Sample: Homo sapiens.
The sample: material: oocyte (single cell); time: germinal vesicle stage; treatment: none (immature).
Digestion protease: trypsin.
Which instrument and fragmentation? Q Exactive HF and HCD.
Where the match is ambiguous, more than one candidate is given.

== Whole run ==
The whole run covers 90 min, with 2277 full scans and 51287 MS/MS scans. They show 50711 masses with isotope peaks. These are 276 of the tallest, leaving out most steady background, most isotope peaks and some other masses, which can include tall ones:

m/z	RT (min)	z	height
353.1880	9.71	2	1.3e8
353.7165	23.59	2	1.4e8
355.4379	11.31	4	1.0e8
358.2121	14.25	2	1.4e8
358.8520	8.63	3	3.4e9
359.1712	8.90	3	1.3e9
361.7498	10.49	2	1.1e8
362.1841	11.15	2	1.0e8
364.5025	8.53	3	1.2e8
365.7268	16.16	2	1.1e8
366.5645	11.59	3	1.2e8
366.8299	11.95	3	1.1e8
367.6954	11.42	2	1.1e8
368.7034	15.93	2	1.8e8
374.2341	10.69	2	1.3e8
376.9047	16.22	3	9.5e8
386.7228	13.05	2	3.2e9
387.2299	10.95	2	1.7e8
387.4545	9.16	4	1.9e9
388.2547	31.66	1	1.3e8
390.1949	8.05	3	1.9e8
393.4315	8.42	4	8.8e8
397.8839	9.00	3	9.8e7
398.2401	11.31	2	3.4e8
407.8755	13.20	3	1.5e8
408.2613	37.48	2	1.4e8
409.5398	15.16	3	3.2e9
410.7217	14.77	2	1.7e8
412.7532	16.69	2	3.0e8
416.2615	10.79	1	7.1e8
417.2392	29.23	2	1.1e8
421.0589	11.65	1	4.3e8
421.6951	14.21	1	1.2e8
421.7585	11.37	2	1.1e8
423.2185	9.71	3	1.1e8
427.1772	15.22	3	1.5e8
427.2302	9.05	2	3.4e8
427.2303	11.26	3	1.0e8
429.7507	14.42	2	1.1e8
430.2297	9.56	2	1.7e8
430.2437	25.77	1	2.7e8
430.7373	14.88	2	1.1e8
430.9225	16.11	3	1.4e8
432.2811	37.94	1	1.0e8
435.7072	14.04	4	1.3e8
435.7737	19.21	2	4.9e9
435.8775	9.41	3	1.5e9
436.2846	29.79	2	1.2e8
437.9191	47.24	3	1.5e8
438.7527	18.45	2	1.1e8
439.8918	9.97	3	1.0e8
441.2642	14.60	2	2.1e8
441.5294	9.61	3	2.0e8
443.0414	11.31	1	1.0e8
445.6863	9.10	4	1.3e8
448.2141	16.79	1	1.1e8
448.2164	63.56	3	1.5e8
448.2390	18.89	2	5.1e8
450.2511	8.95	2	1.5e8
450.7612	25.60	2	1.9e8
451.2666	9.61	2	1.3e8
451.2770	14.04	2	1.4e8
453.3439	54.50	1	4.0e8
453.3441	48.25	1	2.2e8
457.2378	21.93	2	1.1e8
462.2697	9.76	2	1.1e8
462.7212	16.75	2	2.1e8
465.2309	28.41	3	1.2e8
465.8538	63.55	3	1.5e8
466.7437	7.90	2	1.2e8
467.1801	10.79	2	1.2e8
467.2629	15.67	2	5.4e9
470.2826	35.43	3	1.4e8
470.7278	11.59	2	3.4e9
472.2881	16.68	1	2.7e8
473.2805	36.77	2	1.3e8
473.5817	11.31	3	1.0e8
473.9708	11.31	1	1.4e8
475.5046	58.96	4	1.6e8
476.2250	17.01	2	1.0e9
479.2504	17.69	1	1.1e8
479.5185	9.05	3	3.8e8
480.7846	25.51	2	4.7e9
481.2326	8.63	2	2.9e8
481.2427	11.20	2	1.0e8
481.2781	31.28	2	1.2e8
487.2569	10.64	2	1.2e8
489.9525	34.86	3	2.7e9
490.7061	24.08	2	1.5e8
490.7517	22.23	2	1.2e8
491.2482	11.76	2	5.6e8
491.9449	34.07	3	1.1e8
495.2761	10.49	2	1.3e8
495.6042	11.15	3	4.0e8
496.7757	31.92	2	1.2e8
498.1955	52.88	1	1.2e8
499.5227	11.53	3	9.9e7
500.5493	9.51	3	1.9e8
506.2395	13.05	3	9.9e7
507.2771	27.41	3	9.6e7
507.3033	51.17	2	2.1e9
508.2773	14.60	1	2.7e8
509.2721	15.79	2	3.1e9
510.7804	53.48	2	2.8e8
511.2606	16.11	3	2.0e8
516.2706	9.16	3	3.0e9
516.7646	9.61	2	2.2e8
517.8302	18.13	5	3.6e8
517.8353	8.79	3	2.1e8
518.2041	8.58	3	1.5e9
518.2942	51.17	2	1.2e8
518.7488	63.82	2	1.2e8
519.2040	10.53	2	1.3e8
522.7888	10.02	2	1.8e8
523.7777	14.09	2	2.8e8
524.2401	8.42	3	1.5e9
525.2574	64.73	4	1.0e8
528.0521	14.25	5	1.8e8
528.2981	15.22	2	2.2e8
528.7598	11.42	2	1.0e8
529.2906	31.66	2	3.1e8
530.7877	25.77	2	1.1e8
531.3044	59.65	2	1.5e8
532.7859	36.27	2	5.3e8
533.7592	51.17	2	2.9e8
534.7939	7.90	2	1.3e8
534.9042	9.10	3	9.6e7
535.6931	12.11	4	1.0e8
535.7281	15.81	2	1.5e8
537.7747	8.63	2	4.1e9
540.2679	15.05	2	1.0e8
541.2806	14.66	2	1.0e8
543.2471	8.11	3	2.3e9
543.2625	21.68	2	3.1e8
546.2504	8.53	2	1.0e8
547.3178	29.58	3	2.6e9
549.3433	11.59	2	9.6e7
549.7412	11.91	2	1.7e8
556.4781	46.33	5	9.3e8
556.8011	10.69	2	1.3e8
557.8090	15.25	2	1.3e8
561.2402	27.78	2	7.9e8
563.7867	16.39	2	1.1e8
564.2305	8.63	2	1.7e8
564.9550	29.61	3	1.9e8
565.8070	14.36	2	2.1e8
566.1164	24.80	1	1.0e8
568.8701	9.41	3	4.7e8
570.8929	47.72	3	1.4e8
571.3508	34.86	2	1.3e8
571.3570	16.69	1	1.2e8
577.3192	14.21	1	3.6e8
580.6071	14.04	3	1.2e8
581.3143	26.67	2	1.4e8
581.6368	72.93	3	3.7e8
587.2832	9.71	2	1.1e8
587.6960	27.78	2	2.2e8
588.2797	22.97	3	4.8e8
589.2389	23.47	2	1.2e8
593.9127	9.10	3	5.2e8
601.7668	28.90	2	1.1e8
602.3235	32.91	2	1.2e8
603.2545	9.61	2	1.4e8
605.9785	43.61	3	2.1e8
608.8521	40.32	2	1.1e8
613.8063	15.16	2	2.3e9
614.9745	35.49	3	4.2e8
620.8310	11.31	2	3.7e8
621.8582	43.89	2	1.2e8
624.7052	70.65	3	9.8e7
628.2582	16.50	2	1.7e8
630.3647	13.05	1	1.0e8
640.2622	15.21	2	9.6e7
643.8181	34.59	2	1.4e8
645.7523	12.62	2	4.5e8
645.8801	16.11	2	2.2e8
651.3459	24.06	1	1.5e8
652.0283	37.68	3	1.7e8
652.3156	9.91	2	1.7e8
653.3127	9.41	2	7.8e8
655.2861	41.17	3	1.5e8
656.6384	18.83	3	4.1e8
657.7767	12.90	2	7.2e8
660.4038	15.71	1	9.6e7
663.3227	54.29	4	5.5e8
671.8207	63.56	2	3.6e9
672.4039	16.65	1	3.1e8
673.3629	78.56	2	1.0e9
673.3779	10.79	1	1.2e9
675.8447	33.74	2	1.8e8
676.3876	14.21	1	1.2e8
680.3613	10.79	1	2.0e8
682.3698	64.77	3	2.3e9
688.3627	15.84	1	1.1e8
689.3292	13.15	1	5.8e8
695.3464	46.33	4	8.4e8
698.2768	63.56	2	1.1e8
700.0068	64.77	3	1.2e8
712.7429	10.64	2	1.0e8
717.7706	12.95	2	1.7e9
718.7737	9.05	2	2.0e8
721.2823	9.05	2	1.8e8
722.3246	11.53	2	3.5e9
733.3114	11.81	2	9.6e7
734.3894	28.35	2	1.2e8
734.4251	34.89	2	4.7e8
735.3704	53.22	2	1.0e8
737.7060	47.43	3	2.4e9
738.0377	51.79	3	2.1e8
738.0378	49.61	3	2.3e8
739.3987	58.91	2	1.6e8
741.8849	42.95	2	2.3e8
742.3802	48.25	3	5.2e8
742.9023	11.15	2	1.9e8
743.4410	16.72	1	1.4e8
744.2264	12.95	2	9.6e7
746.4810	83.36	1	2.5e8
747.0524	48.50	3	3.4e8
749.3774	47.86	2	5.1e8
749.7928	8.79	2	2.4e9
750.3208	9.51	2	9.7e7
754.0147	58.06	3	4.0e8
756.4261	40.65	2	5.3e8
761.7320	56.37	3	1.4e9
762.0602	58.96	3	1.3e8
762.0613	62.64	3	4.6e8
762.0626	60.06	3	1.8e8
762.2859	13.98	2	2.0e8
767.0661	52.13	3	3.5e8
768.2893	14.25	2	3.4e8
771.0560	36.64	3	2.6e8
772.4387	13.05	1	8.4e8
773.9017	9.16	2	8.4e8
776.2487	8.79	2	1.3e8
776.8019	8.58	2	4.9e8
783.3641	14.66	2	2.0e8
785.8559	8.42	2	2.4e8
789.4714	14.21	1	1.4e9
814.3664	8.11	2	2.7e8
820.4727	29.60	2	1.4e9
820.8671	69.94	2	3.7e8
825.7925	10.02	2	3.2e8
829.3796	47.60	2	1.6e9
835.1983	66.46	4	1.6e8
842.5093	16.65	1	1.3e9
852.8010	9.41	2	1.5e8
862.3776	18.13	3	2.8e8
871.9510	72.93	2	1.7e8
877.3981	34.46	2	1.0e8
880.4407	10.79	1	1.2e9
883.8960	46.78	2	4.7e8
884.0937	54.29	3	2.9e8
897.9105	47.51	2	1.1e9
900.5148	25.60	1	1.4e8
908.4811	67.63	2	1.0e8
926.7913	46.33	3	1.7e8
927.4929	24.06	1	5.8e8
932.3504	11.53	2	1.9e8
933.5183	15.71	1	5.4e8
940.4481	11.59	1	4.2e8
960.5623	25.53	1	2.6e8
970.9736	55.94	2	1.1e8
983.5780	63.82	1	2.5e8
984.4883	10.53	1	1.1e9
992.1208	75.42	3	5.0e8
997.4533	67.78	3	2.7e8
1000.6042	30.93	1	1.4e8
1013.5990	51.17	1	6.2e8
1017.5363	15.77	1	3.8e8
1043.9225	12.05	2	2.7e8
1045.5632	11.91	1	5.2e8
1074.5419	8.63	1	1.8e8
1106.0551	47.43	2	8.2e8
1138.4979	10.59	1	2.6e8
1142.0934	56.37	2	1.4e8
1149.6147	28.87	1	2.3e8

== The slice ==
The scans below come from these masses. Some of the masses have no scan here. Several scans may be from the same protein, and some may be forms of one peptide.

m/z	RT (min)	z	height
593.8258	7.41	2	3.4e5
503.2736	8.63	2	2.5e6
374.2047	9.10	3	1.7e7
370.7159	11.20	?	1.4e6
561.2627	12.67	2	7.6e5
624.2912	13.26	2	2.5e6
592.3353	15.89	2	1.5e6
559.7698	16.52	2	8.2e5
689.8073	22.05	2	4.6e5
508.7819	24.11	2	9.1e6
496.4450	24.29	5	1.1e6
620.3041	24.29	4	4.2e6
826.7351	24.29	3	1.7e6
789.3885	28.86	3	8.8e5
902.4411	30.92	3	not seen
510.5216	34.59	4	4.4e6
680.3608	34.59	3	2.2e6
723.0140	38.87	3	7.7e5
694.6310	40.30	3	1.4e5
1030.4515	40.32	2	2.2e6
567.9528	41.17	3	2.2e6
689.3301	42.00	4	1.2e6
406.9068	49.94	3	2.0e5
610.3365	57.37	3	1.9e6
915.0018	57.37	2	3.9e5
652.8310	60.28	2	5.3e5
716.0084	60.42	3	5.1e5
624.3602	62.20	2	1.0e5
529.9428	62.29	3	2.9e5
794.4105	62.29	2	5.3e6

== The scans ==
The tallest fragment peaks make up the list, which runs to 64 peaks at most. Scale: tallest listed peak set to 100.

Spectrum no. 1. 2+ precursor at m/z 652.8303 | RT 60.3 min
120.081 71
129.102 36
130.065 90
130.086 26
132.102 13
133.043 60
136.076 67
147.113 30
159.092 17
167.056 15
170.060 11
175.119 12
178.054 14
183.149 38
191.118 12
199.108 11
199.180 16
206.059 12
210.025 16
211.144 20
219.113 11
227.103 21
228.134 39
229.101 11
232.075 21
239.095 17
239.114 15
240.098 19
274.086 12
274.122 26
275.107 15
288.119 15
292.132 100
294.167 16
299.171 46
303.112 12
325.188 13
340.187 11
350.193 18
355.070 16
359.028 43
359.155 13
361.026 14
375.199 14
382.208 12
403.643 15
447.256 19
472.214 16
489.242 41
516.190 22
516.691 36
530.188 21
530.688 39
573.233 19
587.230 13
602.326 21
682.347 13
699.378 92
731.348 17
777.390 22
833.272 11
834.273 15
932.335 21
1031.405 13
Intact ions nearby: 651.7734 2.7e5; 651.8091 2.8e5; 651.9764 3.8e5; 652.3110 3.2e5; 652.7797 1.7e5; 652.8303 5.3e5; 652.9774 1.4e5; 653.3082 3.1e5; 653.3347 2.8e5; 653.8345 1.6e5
Fragment annotation: y1 132.102 | y2 292.132 | b2 228.134 | b3 299.171 | y2-H2O 274.122 | Imm-C(cam) 133.043
Putative IDs:
1. INALTAASEAAC(cam)L - 60%

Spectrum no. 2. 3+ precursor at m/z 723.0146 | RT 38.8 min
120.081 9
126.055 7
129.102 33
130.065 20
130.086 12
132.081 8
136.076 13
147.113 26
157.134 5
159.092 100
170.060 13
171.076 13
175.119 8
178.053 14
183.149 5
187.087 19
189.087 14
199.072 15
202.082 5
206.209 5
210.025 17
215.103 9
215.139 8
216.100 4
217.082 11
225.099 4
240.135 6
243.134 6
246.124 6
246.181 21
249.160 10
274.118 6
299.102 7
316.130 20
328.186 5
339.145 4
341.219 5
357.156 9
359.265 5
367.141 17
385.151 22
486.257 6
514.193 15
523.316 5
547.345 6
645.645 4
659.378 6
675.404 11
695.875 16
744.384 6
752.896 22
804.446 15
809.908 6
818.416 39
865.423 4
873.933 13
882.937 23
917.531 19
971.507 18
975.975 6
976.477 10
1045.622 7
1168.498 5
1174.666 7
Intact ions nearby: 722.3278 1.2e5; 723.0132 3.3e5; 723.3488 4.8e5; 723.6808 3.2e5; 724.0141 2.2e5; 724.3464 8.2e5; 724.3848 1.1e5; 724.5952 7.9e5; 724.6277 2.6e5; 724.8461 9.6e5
Fragment annotation: y1 147.113 | y2 246.181 | y3 359.265 | y5 547.345 | y6 675.404 | y7 804.446 | y8 917.531 | y9 1045.622 | y9++ 523.316 | y10 1174.666 | y12++ 695.875 | y13++ 752.896 | y14++ 818.416 | y15++ 882.937 | y16++ 975.975 | b2 217.082 | y1-H2O 129.102 | y1-NH3 130.086 | y13-NH3++ 744.384 | y14-NH3++ 809.908 | y15-H2O++ 873.933 | b2-H2O 199.072 | b3-H2O 385.151 | b4-H2O 514.193 | a2 189.087 | int NS 202.082 | int TI 215.139 | int LE 243.134 | int SW-CO 246.124 | int SW 274.118 | int WE 316.130 | Imm-W 159.092 | y16++ isotope 976.477
Putative IDs:
1. ESWEMNSEEKLEQSTIVK - 99%

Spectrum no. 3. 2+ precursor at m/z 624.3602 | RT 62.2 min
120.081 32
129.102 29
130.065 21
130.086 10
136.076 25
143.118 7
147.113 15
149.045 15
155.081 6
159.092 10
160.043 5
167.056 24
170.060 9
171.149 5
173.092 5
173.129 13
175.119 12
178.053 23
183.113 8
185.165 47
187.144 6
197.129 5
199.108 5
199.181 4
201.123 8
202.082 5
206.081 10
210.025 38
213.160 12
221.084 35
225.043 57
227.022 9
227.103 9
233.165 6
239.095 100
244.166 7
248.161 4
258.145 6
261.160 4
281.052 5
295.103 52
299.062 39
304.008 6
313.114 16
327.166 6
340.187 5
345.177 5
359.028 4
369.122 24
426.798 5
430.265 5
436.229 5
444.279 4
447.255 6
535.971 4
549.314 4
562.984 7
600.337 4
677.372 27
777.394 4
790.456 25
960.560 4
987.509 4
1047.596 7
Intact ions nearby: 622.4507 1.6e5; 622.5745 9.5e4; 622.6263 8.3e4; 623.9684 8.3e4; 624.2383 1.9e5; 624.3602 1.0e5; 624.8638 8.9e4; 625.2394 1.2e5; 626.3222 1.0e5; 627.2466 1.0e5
Fragment annotation: y1 175.119 | y4 436.229 | y5 549.314 | y7 677.372 | y8 790.456 | y10 960.560 | y11 1047.596 | b2 201.123 | b4 345.177 | b2-H2O 183.113 | b4-H2O 327.166 | a2 173.129 | Imm-F 120.081
Putative IDs:
1. LSSGILGAIGFGR - 99%

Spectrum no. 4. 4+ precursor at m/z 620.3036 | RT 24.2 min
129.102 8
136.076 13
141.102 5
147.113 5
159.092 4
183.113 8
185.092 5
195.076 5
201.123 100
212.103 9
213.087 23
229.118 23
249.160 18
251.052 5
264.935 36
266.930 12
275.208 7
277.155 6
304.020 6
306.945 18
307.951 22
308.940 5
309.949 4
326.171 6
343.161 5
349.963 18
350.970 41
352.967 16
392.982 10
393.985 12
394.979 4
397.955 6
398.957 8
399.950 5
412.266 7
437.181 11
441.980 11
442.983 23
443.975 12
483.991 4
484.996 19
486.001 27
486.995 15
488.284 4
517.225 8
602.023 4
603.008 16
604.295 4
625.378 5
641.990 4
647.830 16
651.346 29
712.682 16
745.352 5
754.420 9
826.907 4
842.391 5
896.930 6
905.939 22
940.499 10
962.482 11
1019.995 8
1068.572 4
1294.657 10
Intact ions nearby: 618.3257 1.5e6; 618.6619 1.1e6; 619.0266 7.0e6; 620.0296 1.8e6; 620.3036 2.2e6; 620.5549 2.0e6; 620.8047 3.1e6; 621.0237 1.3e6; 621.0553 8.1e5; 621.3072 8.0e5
Fragment annotation: y1 147.113 | y2 275.208 | y3 412.266 | y5 625.378 | y6 754.420 | y7 940.499 | y10 1294.657 | y10++ 647.830 | y13++ 826.907 | y15++ 905.939 | y15+++ 604.295 | y16++ 962.482 | y16+++ 641.990 | y17++ 1019.995 | y18+++ 712.682 | b2 229.118 | b3 343.161 | y1-H2O 129.102 | y15-H2O++ 896.930 | a2 201.123 | int PDI 326.171 | Imm-W 159.092
Putative IDs:
1. DLNPDIGTDKDPEQWENVHKK - 99%

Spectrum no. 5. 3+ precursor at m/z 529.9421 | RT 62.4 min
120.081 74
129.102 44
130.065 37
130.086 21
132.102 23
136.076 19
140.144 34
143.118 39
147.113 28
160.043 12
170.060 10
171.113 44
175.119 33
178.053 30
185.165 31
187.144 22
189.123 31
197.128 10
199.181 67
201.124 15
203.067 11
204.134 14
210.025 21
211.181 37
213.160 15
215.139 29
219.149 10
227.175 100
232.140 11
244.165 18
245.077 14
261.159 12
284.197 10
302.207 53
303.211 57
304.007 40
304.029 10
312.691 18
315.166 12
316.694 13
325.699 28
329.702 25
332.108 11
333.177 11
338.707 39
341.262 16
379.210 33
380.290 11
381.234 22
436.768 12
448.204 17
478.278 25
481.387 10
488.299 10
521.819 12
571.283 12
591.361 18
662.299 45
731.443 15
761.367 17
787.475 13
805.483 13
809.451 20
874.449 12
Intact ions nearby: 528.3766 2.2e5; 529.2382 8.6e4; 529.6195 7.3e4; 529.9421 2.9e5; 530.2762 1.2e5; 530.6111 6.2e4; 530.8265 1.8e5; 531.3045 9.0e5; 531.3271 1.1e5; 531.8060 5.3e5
Fragment annotation: y1 147.113 | y2 204.134 | y3 333.177 | y4 448.204 | y6 662.299 | y7 761.367 | y8 874.449 | b2 171.113 | y1-H2O 129.102 | y1-NH3 130.086 | y3-H2O 315.166 | a2 143.118
Putative IDs:
1. GLSDELVLVDVDEGK - 99%

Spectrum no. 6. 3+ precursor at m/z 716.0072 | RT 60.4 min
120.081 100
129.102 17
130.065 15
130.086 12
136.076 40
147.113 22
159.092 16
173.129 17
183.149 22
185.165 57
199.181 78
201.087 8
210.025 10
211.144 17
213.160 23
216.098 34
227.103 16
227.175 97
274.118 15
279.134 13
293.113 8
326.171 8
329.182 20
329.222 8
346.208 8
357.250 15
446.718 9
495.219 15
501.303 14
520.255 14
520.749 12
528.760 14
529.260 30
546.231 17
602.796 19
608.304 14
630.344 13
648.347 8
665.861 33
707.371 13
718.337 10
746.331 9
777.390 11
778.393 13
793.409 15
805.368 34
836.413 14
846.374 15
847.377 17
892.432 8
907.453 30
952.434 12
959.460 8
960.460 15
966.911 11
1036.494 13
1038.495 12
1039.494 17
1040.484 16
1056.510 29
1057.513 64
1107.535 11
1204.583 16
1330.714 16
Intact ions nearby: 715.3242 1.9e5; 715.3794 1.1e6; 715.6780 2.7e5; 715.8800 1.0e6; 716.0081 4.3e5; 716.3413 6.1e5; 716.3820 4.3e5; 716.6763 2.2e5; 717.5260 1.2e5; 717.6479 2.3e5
Fragment annotation: y1 147.113 | y3 346.208 | y6 718.337 | y7 805.368 | y8 952.434 | b2 213.160 | b9 1107.535 | y1-H2O 129.102 | y1-NH3 130.086 | y3-NH3 329.182 | a2 185.165 | Imm-F 120.081 | Imm-Y 136.076 | Imm-W 159.092
Putative IDs:
1. IVSWLEYESSFSNEEAQK - 90%

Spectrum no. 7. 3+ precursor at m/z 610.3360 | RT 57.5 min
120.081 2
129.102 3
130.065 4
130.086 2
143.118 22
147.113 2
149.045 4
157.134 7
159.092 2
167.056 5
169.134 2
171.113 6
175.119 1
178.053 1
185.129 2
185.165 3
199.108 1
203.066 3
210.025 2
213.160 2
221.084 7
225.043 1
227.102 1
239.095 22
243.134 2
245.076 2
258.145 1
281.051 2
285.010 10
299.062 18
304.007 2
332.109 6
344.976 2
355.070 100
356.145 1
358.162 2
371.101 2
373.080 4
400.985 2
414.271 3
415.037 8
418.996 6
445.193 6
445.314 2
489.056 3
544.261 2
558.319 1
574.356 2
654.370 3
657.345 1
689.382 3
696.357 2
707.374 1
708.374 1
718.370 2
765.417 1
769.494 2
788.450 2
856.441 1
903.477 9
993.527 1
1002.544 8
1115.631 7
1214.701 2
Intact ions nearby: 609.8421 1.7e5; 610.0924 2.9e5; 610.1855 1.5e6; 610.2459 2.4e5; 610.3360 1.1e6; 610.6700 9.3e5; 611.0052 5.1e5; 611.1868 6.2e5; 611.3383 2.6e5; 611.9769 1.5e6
Compared with scan 5, the neutral mass is about 241.18 Da heavier. Recurring here: that scan's b2 and y1. Shifted by that mass: that scan's y2 to 445.314 (y4 here), y3 to 574.356 (y5 here), y4 to 689.382 (y6 here), y6 to 903.477 (y8 here), y7 to 1002.544 (y9 here).
Fragment annotation: y1 147.113 | y4 445.314 | y5 574.356 | y6 689.382 | y7 788.450 | y8 903.477 | y9 1002.544 | y10 1115.631 | y10++ 558.319 | y11 1214.701 | b2 171.113 | b3 258.145 | y1-H2O 129.102 | y1-NH3 130.086 | b7-H2O 696.357 | a2 143.118 | int SDE 332.109 | int DEL 358.162 | int LSDE 445.193
Putative IDs:
1. GLSDELVLVDVDEGKLK - 99%

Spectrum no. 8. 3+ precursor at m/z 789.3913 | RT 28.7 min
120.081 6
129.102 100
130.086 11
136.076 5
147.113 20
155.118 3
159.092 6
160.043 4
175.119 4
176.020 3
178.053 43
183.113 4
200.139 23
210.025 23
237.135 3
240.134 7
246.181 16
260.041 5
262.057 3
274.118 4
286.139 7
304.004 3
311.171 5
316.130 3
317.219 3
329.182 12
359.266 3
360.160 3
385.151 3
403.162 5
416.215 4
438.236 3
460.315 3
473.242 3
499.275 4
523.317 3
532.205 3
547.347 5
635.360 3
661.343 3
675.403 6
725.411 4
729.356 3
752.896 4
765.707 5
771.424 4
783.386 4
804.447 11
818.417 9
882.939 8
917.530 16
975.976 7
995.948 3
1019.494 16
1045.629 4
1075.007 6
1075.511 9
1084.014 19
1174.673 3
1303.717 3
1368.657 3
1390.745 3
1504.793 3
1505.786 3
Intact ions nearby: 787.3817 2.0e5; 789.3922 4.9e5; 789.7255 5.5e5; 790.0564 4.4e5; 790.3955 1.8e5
Compared with scan 2, this peptide measures about 199.13 Da heavier. The peaks in common include that scan's y8, y9, y9++, y10, y13++, y14++, y15++ and y16++. Shifted by that mass: that scan's b2 to 416.215 (b4 here).
Fragment annotation: y1 147.113 | y2 246.181 | y3 359.266 | y4 460.315 | y5 547.347 | y6 675.403 | y7 804.447 | y8 917.530 | y9 1045.629 | y9++ 523.317 | y10 1174.673 | y11 1303.717 | y12 1390.745 | y13 1504.793 | y13++ 752.896 | y14++ 818.417 | y15++ 882.939 | y16++ 975.976 | y17++ 1019.494 | y18++ 1084.014 | y19+++ 765.707 | b2 200.139 | b3 329.182 | b4 416.215 | y1-H2O 129.102 | y1-NH3 130.086 | y18-H2O++ 1075.007 | y18-NH3++ 1075.511 | b2-NH3 183.113 | b3-H2O 311.171 | b17-NH3++ 995.948 | prec-H2O+++ 783.386 | int SW 274.118 | int WE 316.130 | int ESW-H2O 385.151 | int ESW 403.162 | int ESWE 532.205 | Imm-W 159.092 | y13 isotope 1505.786
Putative IDs:
1. AKESWEMNSEEKLEQSTIVK - 99%

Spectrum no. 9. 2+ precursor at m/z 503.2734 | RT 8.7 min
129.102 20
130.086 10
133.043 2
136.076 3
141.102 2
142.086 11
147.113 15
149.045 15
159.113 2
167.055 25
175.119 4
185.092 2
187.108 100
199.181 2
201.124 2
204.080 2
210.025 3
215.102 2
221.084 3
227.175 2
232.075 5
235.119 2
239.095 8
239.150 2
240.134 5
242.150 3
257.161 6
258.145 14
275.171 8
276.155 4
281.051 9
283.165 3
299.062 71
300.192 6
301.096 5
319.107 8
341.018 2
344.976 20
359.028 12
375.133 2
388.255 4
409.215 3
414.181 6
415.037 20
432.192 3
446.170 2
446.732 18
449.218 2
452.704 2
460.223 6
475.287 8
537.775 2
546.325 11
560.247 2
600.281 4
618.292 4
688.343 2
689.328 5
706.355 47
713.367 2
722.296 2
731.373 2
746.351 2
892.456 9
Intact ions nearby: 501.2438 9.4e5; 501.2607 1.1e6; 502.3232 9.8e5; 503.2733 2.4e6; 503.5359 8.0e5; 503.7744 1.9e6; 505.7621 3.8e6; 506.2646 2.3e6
Fragment annotation: y1 147.113 | y2 275.171 | y5 546.325 | y6 706.355 | y8 892.456 | y8++ 446.732 | b3 300.192 | b4 460.223 | b7 731.373 | y1-H2O 129.102 | y1-NH3 130.086 | y2-H2O 257.161 | y2-NH3 258.145 | y6-H2O 688.343 | y6-NH3 689.328 | b7-H2O 713.367 | int C(cam)TLG 432.192 | Imm-C(cam) 133.043
Putative IDs:
1. LVSC(cam)TLGQK - 65%
2. LVSC(cam)TGLQK - 25%
3. LSVC(cam)TLGQK - 5%
The order of two neighbouring residues is in doubt.

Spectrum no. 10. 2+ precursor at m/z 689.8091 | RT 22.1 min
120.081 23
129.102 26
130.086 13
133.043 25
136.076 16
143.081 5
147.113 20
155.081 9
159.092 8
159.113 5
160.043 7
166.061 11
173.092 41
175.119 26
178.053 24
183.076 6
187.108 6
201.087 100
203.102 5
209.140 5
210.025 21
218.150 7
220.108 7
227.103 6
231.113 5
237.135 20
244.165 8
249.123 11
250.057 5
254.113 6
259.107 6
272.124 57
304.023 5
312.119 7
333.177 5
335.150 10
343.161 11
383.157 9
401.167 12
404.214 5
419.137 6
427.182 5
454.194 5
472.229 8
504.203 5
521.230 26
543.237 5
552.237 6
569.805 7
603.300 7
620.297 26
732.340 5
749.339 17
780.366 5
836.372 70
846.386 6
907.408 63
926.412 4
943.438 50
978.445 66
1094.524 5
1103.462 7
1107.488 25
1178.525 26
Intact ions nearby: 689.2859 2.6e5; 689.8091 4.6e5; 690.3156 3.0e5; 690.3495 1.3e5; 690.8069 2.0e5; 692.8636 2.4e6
Fragment annotation: y1 175.119 | y2 335.150 | y3 521.230 | y4 620.297 | y5 749.339 | y6 836.372 | y7 907.408 | y8 978.445 | y9 1107.488 | y10 1178.525 | b2 201.087 | b3 272.124 | b4 401.167 | b6 543.237 | y3-NH3 504.203 | b2-H2O 183.076 | b3-H2O 254.113 | b4-H2O 383.157 | b5-H2O 454.194 | a2 173.092 | int AA 143.081 | int AEAA 343.161 | Imm-C(cam) 133.043 | Imm-W 159.092
Putative IDs:
1. AEAEAASEVWC(cam)R - 99%
Likely co-fragmented peptide: EFC(cam)PNEQNWR (2+, m/z 690.30): y4 603.300 | y5 732.340 | y6 846.386 | y7 943.438 | y8 1103.462

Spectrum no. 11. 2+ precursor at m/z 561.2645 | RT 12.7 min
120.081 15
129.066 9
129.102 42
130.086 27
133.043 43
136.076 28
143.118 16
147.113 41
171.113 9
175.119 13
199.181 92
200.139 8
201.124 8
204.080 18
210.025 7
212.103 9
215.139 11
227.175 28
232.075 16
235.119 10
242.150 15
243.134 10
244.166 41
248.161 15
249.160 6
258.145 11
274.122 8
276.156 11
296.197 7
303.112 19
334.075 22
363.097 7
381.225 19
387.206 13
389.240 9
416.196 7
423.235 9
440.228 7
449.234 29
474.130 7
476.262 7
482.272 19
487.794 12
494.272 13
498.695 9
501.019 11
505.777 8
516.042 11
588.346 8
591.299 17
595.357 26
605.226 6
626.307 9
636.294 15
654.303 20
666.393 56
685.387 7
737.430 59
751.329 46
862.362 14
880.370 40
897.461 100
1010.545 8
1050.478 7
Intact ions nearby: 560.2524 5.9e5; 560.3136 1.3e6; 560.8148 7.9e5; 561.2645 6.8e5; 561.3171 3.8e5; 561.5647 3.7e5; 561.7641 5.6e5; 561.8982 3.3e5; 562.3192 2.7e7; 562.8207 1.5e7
Fragment annotation: y1 147.113 | y2 276.156 | y3 389.240 | y5 591.299 | y6 751.329 | y7 880.370 | y9 1050.478 | b2 129.066 | b3 242.150 | y1-H2O 129.102 | y1-NH3 130.086 | y2-H2O 258.145 | y7-H2O 862.362 | Imm-C(cam) 133.043
Putative IDs:
1. AGLEC(cam)SDIEK - 99%

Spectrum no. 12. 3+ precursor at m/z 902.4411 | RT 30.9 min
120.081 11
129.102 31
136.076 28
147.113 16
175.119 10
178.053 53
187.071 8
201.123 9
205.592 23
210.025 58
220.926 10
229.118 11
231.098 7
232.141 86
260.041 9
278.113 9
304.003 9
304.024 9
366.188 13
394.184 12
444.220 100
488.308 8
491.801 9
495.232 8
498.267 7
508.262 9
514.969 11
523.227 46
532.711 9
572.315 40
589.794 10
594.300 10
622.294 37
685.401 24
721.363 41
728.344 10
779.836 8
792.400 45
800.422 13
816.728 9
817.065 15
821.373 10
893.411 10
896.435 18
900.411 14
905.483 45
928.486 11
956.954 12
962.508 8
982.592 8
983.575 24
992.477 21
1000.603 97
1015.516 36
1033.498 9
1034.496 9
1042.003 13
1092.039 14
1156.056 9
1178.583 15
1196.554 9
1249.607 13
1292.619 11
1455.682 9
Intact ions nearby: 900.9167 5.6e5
Fragment annotation: y1 175.119 | y2 232.141 | y4 444.220 | y5 572.315 | y6 685.401 | y7 800.422 | y8 928.486 | y9 1015.516 | y9++ 508.262 | y10 1178.583 | y10++ 589.794 | y11 1292.619 | y12 1455.682 | y12++ 728.344 | y14++ 821.373 | y16++ 900.411 | y17++ 956.954 | y18++ 992.477 | y19++ 1042.003 | y21++ 1156.056 | y22+++ 816.728 | b4 394.184 | b5 523.227 | b6 622.294 | b7 721.363 | b8 792.400 | b9 905.483 | b10 962.508 | b13 1249.607 | y19-NH3++ 1033.498 | a4 366.188 | a5 495.232 | a6 594.300 | prec-NH3+++ 896.435 | int GE 187.071 | int EV-CO 201.123 | int EV 229.118 | int YN 278.113 | Imm-Y 136.076 | y22+++ isotope 817.065
Putative IDs:
1. AGQHEVVAIGTGEYNYSQDIKPDGR with an M+1 precursor - 99%

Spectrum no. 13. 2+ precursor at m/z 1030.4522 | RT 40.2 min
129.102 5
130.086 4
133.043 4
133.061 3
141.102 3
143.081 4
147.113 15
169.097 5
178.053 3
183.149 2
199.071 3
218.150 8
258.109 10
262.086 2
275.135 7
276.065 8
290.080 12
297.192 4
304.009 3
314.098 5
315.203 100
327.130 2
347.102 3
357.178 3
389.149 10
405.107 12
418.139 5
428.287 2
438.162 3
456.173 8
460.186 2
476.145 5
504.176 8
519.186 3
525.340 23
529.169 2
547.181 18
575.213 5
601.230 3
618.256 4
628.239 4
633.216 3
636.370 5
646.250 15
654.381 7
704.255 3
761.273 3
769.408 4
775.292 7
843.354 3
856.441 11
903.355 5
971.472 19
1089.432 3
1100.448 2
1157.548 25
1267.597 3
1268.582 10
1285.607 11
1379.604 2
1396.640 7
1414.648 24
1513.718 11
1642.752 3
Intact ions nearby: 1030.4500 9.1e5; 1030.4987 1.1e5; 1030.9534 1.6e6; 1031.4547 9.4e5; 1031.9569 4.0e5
Fragment annotation: y1 147.113 | y2 218.150 | y3 315.203 | y4 428.287 | y5 525.340 | y6 654.381 | y7 769.408 | y8 856.441 | y9 971.472 | y10 1157.548 | y11 1285.607 | y12 1414.648 | y13 1513.718 | y14 1642.752 | b2 143.081 | b3 258.109 | b4 418.139 | b5 547.181 | b6 646.250 | b7 775.292 | b8 903.355 | b9 1089.432 | y1-H2O 129.102 | y1-NH3 130.086 | y3-H2O 297.192 | y6-H2O 636.370 | y11-H2O 1267.597 | y11-NH3 1268.582 | y12-H2O 1396.640 | b5-H2O 529.169 | b6-H2O 628.239 | a5 519.186 | a6 618.256 | int PA-CO 141.102 | int PA 169.097 | int C(cam)E-CO 262.086 | int DC(cam) 276.065 | int C(cam)E 290.080 | int ADC(cam) 347.102 | int VEQ 357.178 | int C(cam)EV 389.149 | int DC(cam)E 405.107 | int ADC(cam)E 476.145 | int DC(cam)EV 504.176 | Imm-C(cam) 133.043
Putative IDs:
1. AADC(cam)EVEQWDSDEPIPAK - 99%

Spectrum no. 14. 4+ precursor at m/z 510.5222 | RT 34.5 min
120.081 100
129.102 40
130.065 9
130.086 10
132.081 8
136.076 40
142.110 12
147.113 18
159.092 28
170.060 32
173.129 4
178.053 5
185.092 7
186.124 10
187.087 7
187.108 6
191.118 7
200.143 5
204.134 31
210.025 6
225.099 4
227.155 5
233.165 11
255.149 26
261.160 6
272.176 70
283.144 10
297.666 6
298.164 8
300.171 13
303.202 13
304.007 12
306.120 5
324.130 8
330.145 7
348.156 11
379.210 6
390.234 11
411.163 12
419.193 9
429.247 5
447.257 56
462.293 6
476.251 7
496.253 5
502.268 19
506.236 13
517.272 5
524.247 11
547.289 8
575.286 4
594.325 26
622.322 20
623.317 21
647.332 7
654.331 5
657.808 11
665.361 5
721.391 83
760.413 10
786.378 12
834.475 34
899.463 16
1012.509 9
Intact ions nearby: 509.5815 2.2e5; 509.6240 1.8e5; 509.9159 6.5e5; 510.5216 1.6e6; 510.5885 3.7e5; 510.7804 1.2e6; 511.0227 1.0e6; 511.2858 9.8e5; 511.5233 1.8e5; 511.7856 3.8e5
Fragment annotation: y1 147.113 | y2 204.134 | y3 303.202 | y4 390.234 | y5 447.257 | y6 594.325 | y6++ 297.666 | y7 665.361 | y10 1012.509 | b3 324.130 | b4 411.163 | b5 524.247 | b6 623.317 | b7 786.378 | b8 899.463 | y1-H2O 129.102 | y1-NH3 130.086 | y2-H2O 186.124 | y2-NH3 187.108 | y5-H2O 429.247 | b3-H2O 306.120 | b5-H2O 506.236 | a5 496.253 | int PS 185.092 | int HS 225.099 | int PSY-H2O 330.145 | int PSY 348.156 | int PSYA 419.193 | int KPSY 476.251 | Imm-F 120.081 | Imm-Y 136.076
Putative IDs:
1. GEHSIVYLKPSYAFGSVGK - 99%

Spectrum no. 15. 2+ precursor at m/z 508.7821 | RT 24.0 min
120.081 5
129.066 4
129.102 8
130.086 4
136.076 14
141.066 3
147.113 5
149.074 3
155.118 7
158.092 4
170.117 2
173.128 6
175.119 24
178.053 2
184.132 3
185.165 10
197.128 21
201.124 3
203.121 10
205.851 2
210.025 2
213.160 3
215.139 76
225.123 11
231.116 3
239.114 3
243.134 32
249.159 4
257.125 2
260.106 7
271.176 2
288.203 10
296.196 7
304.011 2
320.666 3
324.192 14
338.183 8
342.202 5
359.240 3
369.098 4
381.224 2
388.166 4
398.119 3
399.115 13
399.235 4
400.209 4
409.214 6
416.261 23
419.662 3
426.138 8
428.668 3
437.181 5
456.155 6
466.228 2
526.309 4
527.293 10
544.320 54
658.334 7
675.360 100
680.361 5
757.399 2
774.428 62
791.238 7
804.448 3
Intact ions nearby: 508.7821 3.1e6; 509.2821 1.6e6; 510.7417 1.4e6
Fragment annotation: y1 175.119 | y2 288.203 | y3 416.261 | y4 544.320 | y5 675.360 | y5++ 338.183 | y6 774.428 | b2 243.134 | b3 342.202 | y1-NH3 158.092 | y2-NH3 271.176 | y3-NH3 399.235 | y4-H2O 526.309 | y4-NH3 527.293 | y5-NH3 658.334 | y6-NH3 757.399 | b2-H2O 225.123 | b3-H2O 324.192 | a2 215.139 | int LV-CO 185.165 | int VM-CO 203.121 | int LV 213.160 | int VM 231.116 | int QQ 257.125 | int MQ 260.106 | int MQQ 388.166
Putative IDs:
1. ELVMQQLR - 99%

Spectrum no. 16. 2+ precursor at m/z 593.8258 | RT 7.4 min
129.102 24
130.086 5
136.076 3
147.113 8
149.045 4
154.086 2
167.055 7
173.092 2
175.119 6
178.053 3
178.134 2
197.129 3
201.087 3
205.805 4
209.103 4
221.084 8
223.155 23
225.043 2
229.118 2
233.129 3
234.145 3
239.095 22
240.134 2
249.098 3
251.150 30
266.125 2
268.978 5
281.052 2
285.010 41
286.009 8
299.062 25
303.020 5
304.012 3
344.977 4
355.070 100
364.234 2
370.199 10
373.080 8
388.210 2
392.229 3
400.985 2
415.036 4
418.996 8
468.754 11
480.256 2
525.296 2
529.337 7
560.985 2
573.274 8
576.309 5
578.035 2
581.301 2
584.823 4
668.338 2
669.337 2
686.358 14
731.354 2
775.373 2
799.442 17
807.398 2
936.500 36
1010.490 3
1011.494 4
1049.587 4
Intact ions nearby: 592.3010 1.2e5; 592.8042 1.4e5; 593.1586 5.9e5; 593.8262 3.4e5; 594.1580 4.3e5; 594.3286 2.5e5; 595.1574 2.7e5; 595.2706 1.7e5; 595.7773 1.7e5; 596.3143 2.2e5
Fragment annotation: y1 175.119 | y5 573.274 | y6 686.358 | y7 799.442 | y8 936.500 | y8++ 468.754 | y9 1049.587 | y9++ 525.296 | b2 251.150 | b3 388.210 | y6-NH3 669.337 | b3-H2O 370.199 | a2 223.155 | prec-H2O++ 584.823 | int LHL 364.234
Putative IDs:
1. HLHLISSHSR - 99%

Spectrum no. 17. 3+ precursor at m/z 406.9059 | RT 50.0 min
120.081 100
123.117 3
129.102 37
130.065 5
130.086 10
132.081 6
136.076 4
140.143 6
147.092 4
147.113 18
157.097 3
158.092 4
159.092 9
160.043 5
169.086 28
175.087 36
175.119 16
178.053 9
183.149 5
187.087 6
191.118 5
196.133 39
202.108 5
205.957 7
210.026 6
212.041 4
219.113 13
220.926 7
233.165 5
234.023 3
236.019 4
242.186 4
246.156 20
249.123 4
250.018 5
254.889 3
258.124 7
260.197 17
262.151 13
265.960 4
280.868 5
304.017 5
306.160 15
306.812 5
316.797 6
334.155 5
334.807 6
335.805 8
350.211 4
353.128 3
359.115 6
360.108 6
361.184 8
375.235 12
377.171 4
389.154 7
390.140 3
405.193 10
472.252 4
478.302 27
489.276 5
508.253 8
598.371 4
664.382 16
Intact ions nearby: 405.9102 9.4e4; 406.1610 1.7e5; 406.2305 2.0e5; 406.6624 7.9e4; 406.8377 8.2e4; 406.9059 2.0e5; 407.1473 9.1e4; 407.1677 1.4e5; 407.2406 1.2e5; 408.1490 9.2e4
Fragment annotation: y1 175.119 | y2 246.156 | y3 361.184 | y4 508.253 | b2 242.186 | b5 598.371 | y1-NH3 158.092 | Imm-F 120.081 | Imm-W 159.092
Putative IDs:
1. KIWLGLFDAR - 98%

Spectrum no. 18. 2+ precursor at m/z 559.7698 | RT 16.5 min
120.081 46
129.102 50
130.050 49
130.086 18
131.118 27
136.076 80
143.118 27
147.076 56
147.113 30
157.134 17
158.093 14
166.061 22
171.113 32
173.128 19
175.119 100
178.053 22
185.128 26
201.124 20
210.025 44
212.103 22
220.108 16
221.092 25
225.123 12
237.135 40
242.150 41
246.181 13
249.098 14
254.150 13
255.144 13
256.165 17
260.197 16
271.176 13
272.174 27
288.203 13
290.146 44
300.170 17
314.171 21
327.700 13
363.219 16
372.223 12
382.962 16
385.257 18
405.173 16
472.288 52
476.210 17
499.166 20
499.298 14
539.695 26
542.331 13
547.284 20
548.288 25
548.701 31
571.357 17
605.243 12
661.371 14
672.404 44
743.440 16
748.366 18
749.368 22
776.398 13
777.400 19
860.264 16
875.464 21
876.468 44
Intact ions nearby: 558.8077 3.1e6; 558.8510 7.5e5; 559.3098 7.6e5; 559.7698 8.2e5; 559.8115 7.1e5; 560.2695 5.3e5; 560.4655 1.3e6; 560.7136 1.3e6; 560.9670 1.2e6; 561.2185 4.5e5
Fragment annotation: nothing assigned
Putative IDs: unidentified

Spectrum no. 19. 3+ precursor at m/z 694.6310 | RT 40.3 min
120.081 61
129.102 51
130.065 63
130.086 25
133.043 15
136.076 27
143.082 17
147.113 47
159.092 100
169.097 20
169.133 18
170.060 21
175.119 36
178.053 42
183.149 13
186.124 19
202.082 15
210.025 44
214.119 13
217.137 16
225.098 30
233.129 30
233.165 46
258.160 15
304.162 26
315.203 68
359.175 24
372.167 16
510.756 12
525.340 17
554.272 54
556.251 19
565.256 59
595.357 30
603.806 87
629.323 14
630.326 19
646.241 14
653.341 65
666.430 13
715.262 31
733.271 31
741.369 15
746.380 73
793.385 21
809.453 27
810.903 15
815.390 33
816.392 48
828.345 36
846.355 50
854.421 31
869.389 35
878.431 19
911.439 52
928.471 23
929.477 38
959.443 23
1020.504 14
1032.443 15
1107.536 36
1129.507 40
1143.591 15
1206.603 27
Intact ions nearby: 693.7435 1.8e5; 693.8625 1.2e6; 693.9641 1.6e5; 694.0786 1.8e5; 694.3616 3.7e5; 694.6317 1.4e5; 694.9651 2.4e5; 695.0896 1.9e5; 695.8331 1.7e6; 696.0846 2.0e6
Fragment annotation: y1 147.113 | y3 315.203 | y5 525.340 | b2 143.082 | y1-H2O 129.102 | y1-NH3 130.086 | Imm-C(cam) 133.043 | Imm-W 159.092
Putative IDs:
1. AADC(cam)EVEQWDSDEPIPAK plus a sodium ion in place of a proton (+21.982 Da), site not determined - 40%

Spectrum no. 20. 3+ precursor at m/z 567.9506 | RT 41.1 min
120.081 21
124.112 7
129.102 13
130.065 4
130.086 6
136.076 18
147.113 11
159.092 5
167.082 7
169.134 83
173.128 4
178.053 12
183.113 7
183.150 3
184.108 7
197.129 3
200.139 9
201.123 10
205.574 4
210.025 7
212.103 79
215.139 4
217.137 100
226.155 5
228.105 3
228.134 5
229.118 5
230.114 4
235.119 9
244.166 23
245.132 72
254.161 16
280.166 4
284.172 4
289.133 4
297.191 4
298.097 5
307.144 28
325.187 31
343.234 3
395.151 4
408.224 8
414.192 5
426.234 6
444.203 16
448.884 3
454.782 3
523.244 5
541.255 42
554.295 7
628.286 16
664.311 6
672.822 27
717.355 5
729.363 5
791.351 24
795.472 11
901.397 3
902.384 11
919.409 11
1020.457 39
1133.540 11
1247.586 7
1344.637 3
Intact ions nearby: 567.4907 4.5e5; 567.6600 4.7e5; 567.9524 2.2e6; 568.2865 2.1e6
Fragment annotation: y1 147.113 | y2 307.144 | y3 444.203 | y4 541.255 | y5 628.286 | y6 791.351 | y7 919.409 | y8 1020.457 | y9 1133.540 | y10 1247.586 | y11 1344.637 | y11++ 672.822 | y11+++ 448.884 | y12++ 729.363 | b2 245.132 | y1-H2O 129.102 | y1-NH3 130.086 | y2-H2O 289.133 | y4-H2O 523.244 | y7-H2O 901.397 | y7-NH3 902.384 | y11-NH3++ 664.311 | a2 217.137 | int PN-CO 184.108 | int IT-H2O 197.129 | int NI-CO 200.139 | int PN 212.103 | int IT 215.139 | int NI 228.134 | int TQ 230.114 | int PH 235.119 | int HC(cam) 298.097 | int IPN 325.187 | int PHC(cam) 395.151 | int PNIT 426.234 | int PNITQ 554.295 | int PNITQY 717.355 | Imm-Y 136.076
Putative IDs:
1. LMIPNITQYSPHC(cam)K - 90%

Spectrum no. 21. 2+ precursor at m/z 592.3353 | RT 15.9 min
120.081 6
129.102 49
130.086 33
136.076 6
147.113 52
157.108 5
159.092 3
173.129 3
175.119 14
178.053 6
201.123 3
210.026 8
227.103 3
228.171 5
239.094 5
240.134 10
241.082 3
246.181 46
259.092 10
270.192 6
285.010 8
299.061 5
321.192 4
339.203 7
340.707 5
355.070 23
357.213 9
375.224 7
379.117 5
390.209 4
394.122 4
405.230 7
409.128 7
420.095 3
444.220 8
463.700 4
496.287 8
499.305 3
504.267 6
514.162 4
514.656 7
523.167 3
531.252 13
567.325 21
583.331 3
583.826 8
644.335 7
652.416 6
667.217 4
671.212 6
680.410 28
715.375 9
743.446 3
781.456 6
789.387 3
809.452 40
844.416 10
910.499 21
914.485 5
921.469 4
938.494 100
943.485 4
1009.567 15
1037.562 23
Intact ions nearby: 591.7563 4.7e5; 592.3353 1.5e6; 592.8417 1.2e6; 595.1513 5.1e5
Fragment annotation: y1 147.113 | y2 246.181 | y3 375.224 | y4 504.267 | y8 914.485 | b2 270.192 | b4 496.287 | b5 567.325 | b6 680.410 | b6++ 340.707 | b7 809.452 | b7++ 405.230 | b8 938.494 | b9 1037.562 | y1-H2O 129.102 | y1-NH3 130.086 | y2-H2O 228.171 | y3-H2O 357.213 | b8-NH3 921.469 | a6 652.416 | a7 781.456 | a8 910.499 | a9 1009.567 | prec-H2O++ 583.331 | prec-NH3++ 583.826 | int PE 227.103 | int EE-H2O 241.082 | int EE 259.092
Putative IDs:
1. RLPEAIEEVK - 90%

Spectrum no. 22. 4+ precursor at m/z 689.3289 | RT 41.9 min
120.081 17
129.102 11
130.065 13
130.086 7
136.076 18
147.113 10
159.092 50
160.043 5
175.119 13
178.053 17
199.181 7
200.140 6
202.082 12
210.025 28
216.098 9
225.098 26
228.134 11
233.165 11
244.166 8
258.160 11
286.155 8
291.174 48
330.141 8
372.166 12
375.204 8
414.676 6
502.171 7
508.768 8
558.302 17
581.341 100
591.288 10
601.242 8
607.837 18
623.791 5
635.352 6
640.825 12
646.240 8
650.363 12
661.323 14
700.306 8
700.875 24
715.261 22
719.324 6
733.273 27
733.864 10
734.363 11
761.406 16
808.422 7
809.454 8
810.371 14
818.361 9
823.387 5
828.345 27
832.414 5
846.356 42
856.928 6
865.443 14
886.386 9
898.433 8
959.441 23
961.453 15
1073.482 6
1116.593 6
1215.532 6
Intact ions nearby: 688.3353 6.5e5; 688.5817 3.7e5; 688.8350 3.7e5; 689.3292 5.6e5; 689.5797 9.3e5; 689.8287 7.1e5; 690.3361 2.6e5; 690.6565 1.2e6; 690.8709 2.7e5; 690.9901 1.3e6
Fragment annotation: y1 175.119 | y3 375.204 | y5 650.363 | b7 828.345 | b7++ 414.676 | y2-H2O 286.155 | Imm-F 120.081 | Imm-Y 136.076
Putative IDs:
1. EPFTDTHYLSLTRDC(cam)EHFKAER with an M+2 precursor - 30%

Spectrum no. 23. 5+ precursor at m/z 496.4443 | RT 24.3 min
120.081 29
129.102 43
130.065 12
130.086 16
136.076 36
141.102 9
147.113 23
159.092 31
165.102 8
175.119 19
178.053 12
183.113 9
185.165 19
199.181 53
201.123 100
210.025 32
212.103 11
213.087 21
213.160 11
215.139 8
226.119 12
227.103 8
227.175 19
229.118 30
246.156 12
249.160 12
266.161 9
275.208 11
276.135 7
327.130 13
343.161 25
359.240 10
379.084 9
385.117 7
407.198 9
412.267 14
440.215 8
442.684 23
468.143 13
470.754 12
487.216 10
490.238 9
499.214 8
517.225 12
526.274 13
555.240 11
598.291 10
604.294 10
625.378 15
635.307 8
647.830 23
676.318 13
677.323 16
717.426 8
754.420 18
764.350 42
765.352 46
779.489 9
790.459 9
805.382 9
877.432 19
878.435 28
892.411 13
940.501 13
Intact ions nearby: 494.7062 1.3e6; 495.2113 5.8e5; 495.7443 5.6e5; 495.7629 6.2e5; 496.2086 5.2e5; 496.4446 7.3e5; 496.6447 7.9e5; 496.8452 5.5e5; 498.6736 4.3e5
The same neutral mass as scan 4, in a different charge state and at about the same time. Shared peaks include that scan's y1, y2, y3, y5, y6, y7, y10++ and y15+++.
Fragment annotation: y1 147.113 | y2 275.208 | y3 412.267 | y5 625.378 | y6 754.420 | y7 940.501 | y7++ 470.754 | y10++ 647.830 | y14++ 877.432 | y15+++ 604.294 | b2 229.118 | b3 343.161 | b4 440.215 | b5 555.240 | y1-H2O 129.102 | y1-NH3 130.086 | y8-NH3++ 526.274 | a2 201.123 | int NPD 327.130 | Imm-W 159.092
Putative IDs:
1. DLNPDIGTDKDPEQWENVHKK - 99%

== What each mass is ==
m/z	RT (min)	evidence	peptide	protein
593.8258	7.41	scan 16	HLHLISSHSR	TBCD
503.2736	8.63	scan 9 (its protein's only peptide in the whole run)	LVSC(cam)TLGQK (uncertain)	MROH2B, if the peptide is right (rests on one peptide)
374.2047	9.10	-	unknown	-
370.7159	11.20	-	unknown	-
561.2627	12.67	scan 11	AGLEC(cam)SDIEK	KALRN
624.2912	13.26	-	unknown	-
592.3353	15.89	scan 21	RLPEAIEEVK	GRHPR
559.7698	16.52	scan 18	unknown	-
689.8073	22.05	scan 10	AEAEAASEVWC(cam)R	AGFG2
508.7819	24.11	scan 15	ELVMQQLR	CCNI2
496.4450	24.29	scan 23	DLNPDIGTDKDPEQWENVHKK	LDHAL6A
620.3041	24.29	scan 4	DLNPDIGTDKDPEQWENVHKK	LDHAL6A
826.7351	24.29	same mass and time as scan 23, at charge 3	DLNPDIGTDKDPEQWENVHKK	LDHAL6A
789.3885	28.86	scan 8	AKESWEMNSEEKLEQSTIVK	FKBP4
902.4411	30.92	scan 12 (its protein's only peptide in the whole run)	AGQHEVVAIGTGEYNYSQDIKPDGR with an M+1 precursor	ADAD1 (rests on one peptide)
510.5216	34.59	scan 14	GEHSIVYLKPSYAFGSVGK	FKBP4
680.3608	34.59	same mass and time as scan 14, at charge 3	GEHSIVYLKPSYAFGSVGK	FKBP4
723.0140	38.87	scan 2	ESWEMNSEEKLEQSTIVK	FKBP4
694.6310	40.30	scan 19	AADC(cam)EVEQWDSDEPIPAK, carrying a sodium ion in place of a proton (+21.982 Da) at an undetermined site (only a guess)	GRHPR, if the peptide is right
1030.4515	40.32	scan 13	AADC(cam)EVEQWDSDEPIPAK	GRHPR
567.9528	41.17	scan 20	LMIPNITQYSPHC(cam)K	LDHAL6A
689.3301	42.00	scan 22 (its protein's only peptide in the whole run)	EPFTDTHYLSLTRDC(cam)EHFKAER with an M+2 precursor (only a guess)	GCNT3, if the peptide is right (rests on one peptide)
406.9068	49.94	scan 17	KIWLGLFDAR	AGFG2
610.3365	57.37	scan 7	GLSDELVLVDVDEGKLK	LDHAL6A
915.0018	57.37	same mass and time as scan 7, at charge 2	GLSDELVLVDVDEGKLK	LDHAL6A
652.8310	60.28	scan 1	INALTAASEAAC(cam)L (uncertain)	CCT7, if the peptide is right
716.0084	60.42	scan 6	IVSWLEYESSFSNEEAQK	FKBP4
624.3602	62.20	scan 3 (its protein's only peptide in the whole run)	LSSGILGAIGFGR	EPG5 (rests on one peptide)
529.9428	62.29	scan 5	GLSDELVLVDVDEGK	LDHAL6A
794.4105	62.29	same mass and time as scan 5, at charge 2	GLSDELVLVDVDEGK	LDHAL6A

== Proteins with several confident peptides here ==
- Scans 2, 6, 8 and 14: 4 peptides of Peptidyl-prolyl cis-trans isomerase FKBP4 (FKBP4, Q02790). These scans cover residues 214-232, 255-274 and 296-313 of its 459 residues.
- Scans 4, 5, 7, 20 and 23: 4 peptides of L-lactate dehydrogenase A-like 6A (LDHAL6A, Q6ZMR3). These scans cover residues 43-59, 119-132 and 213-233 of its 332 residues.
- Scans 10 and 17: 2 peptides of Arf-GAP domain and FG repeat-containing protein 2 (AGFG2, O95081). These scans cover residues 20-31 and 109-118 of its 481 residues.
- Scans 13 and 21: 2 peptides of Glyoxylate reductase/hydroxypyruvate reductase (GRHPR, Q9UBQ7). These scans cover residues 26-43 and 125-134 of its 328 residues. Scan 19 may belong here too.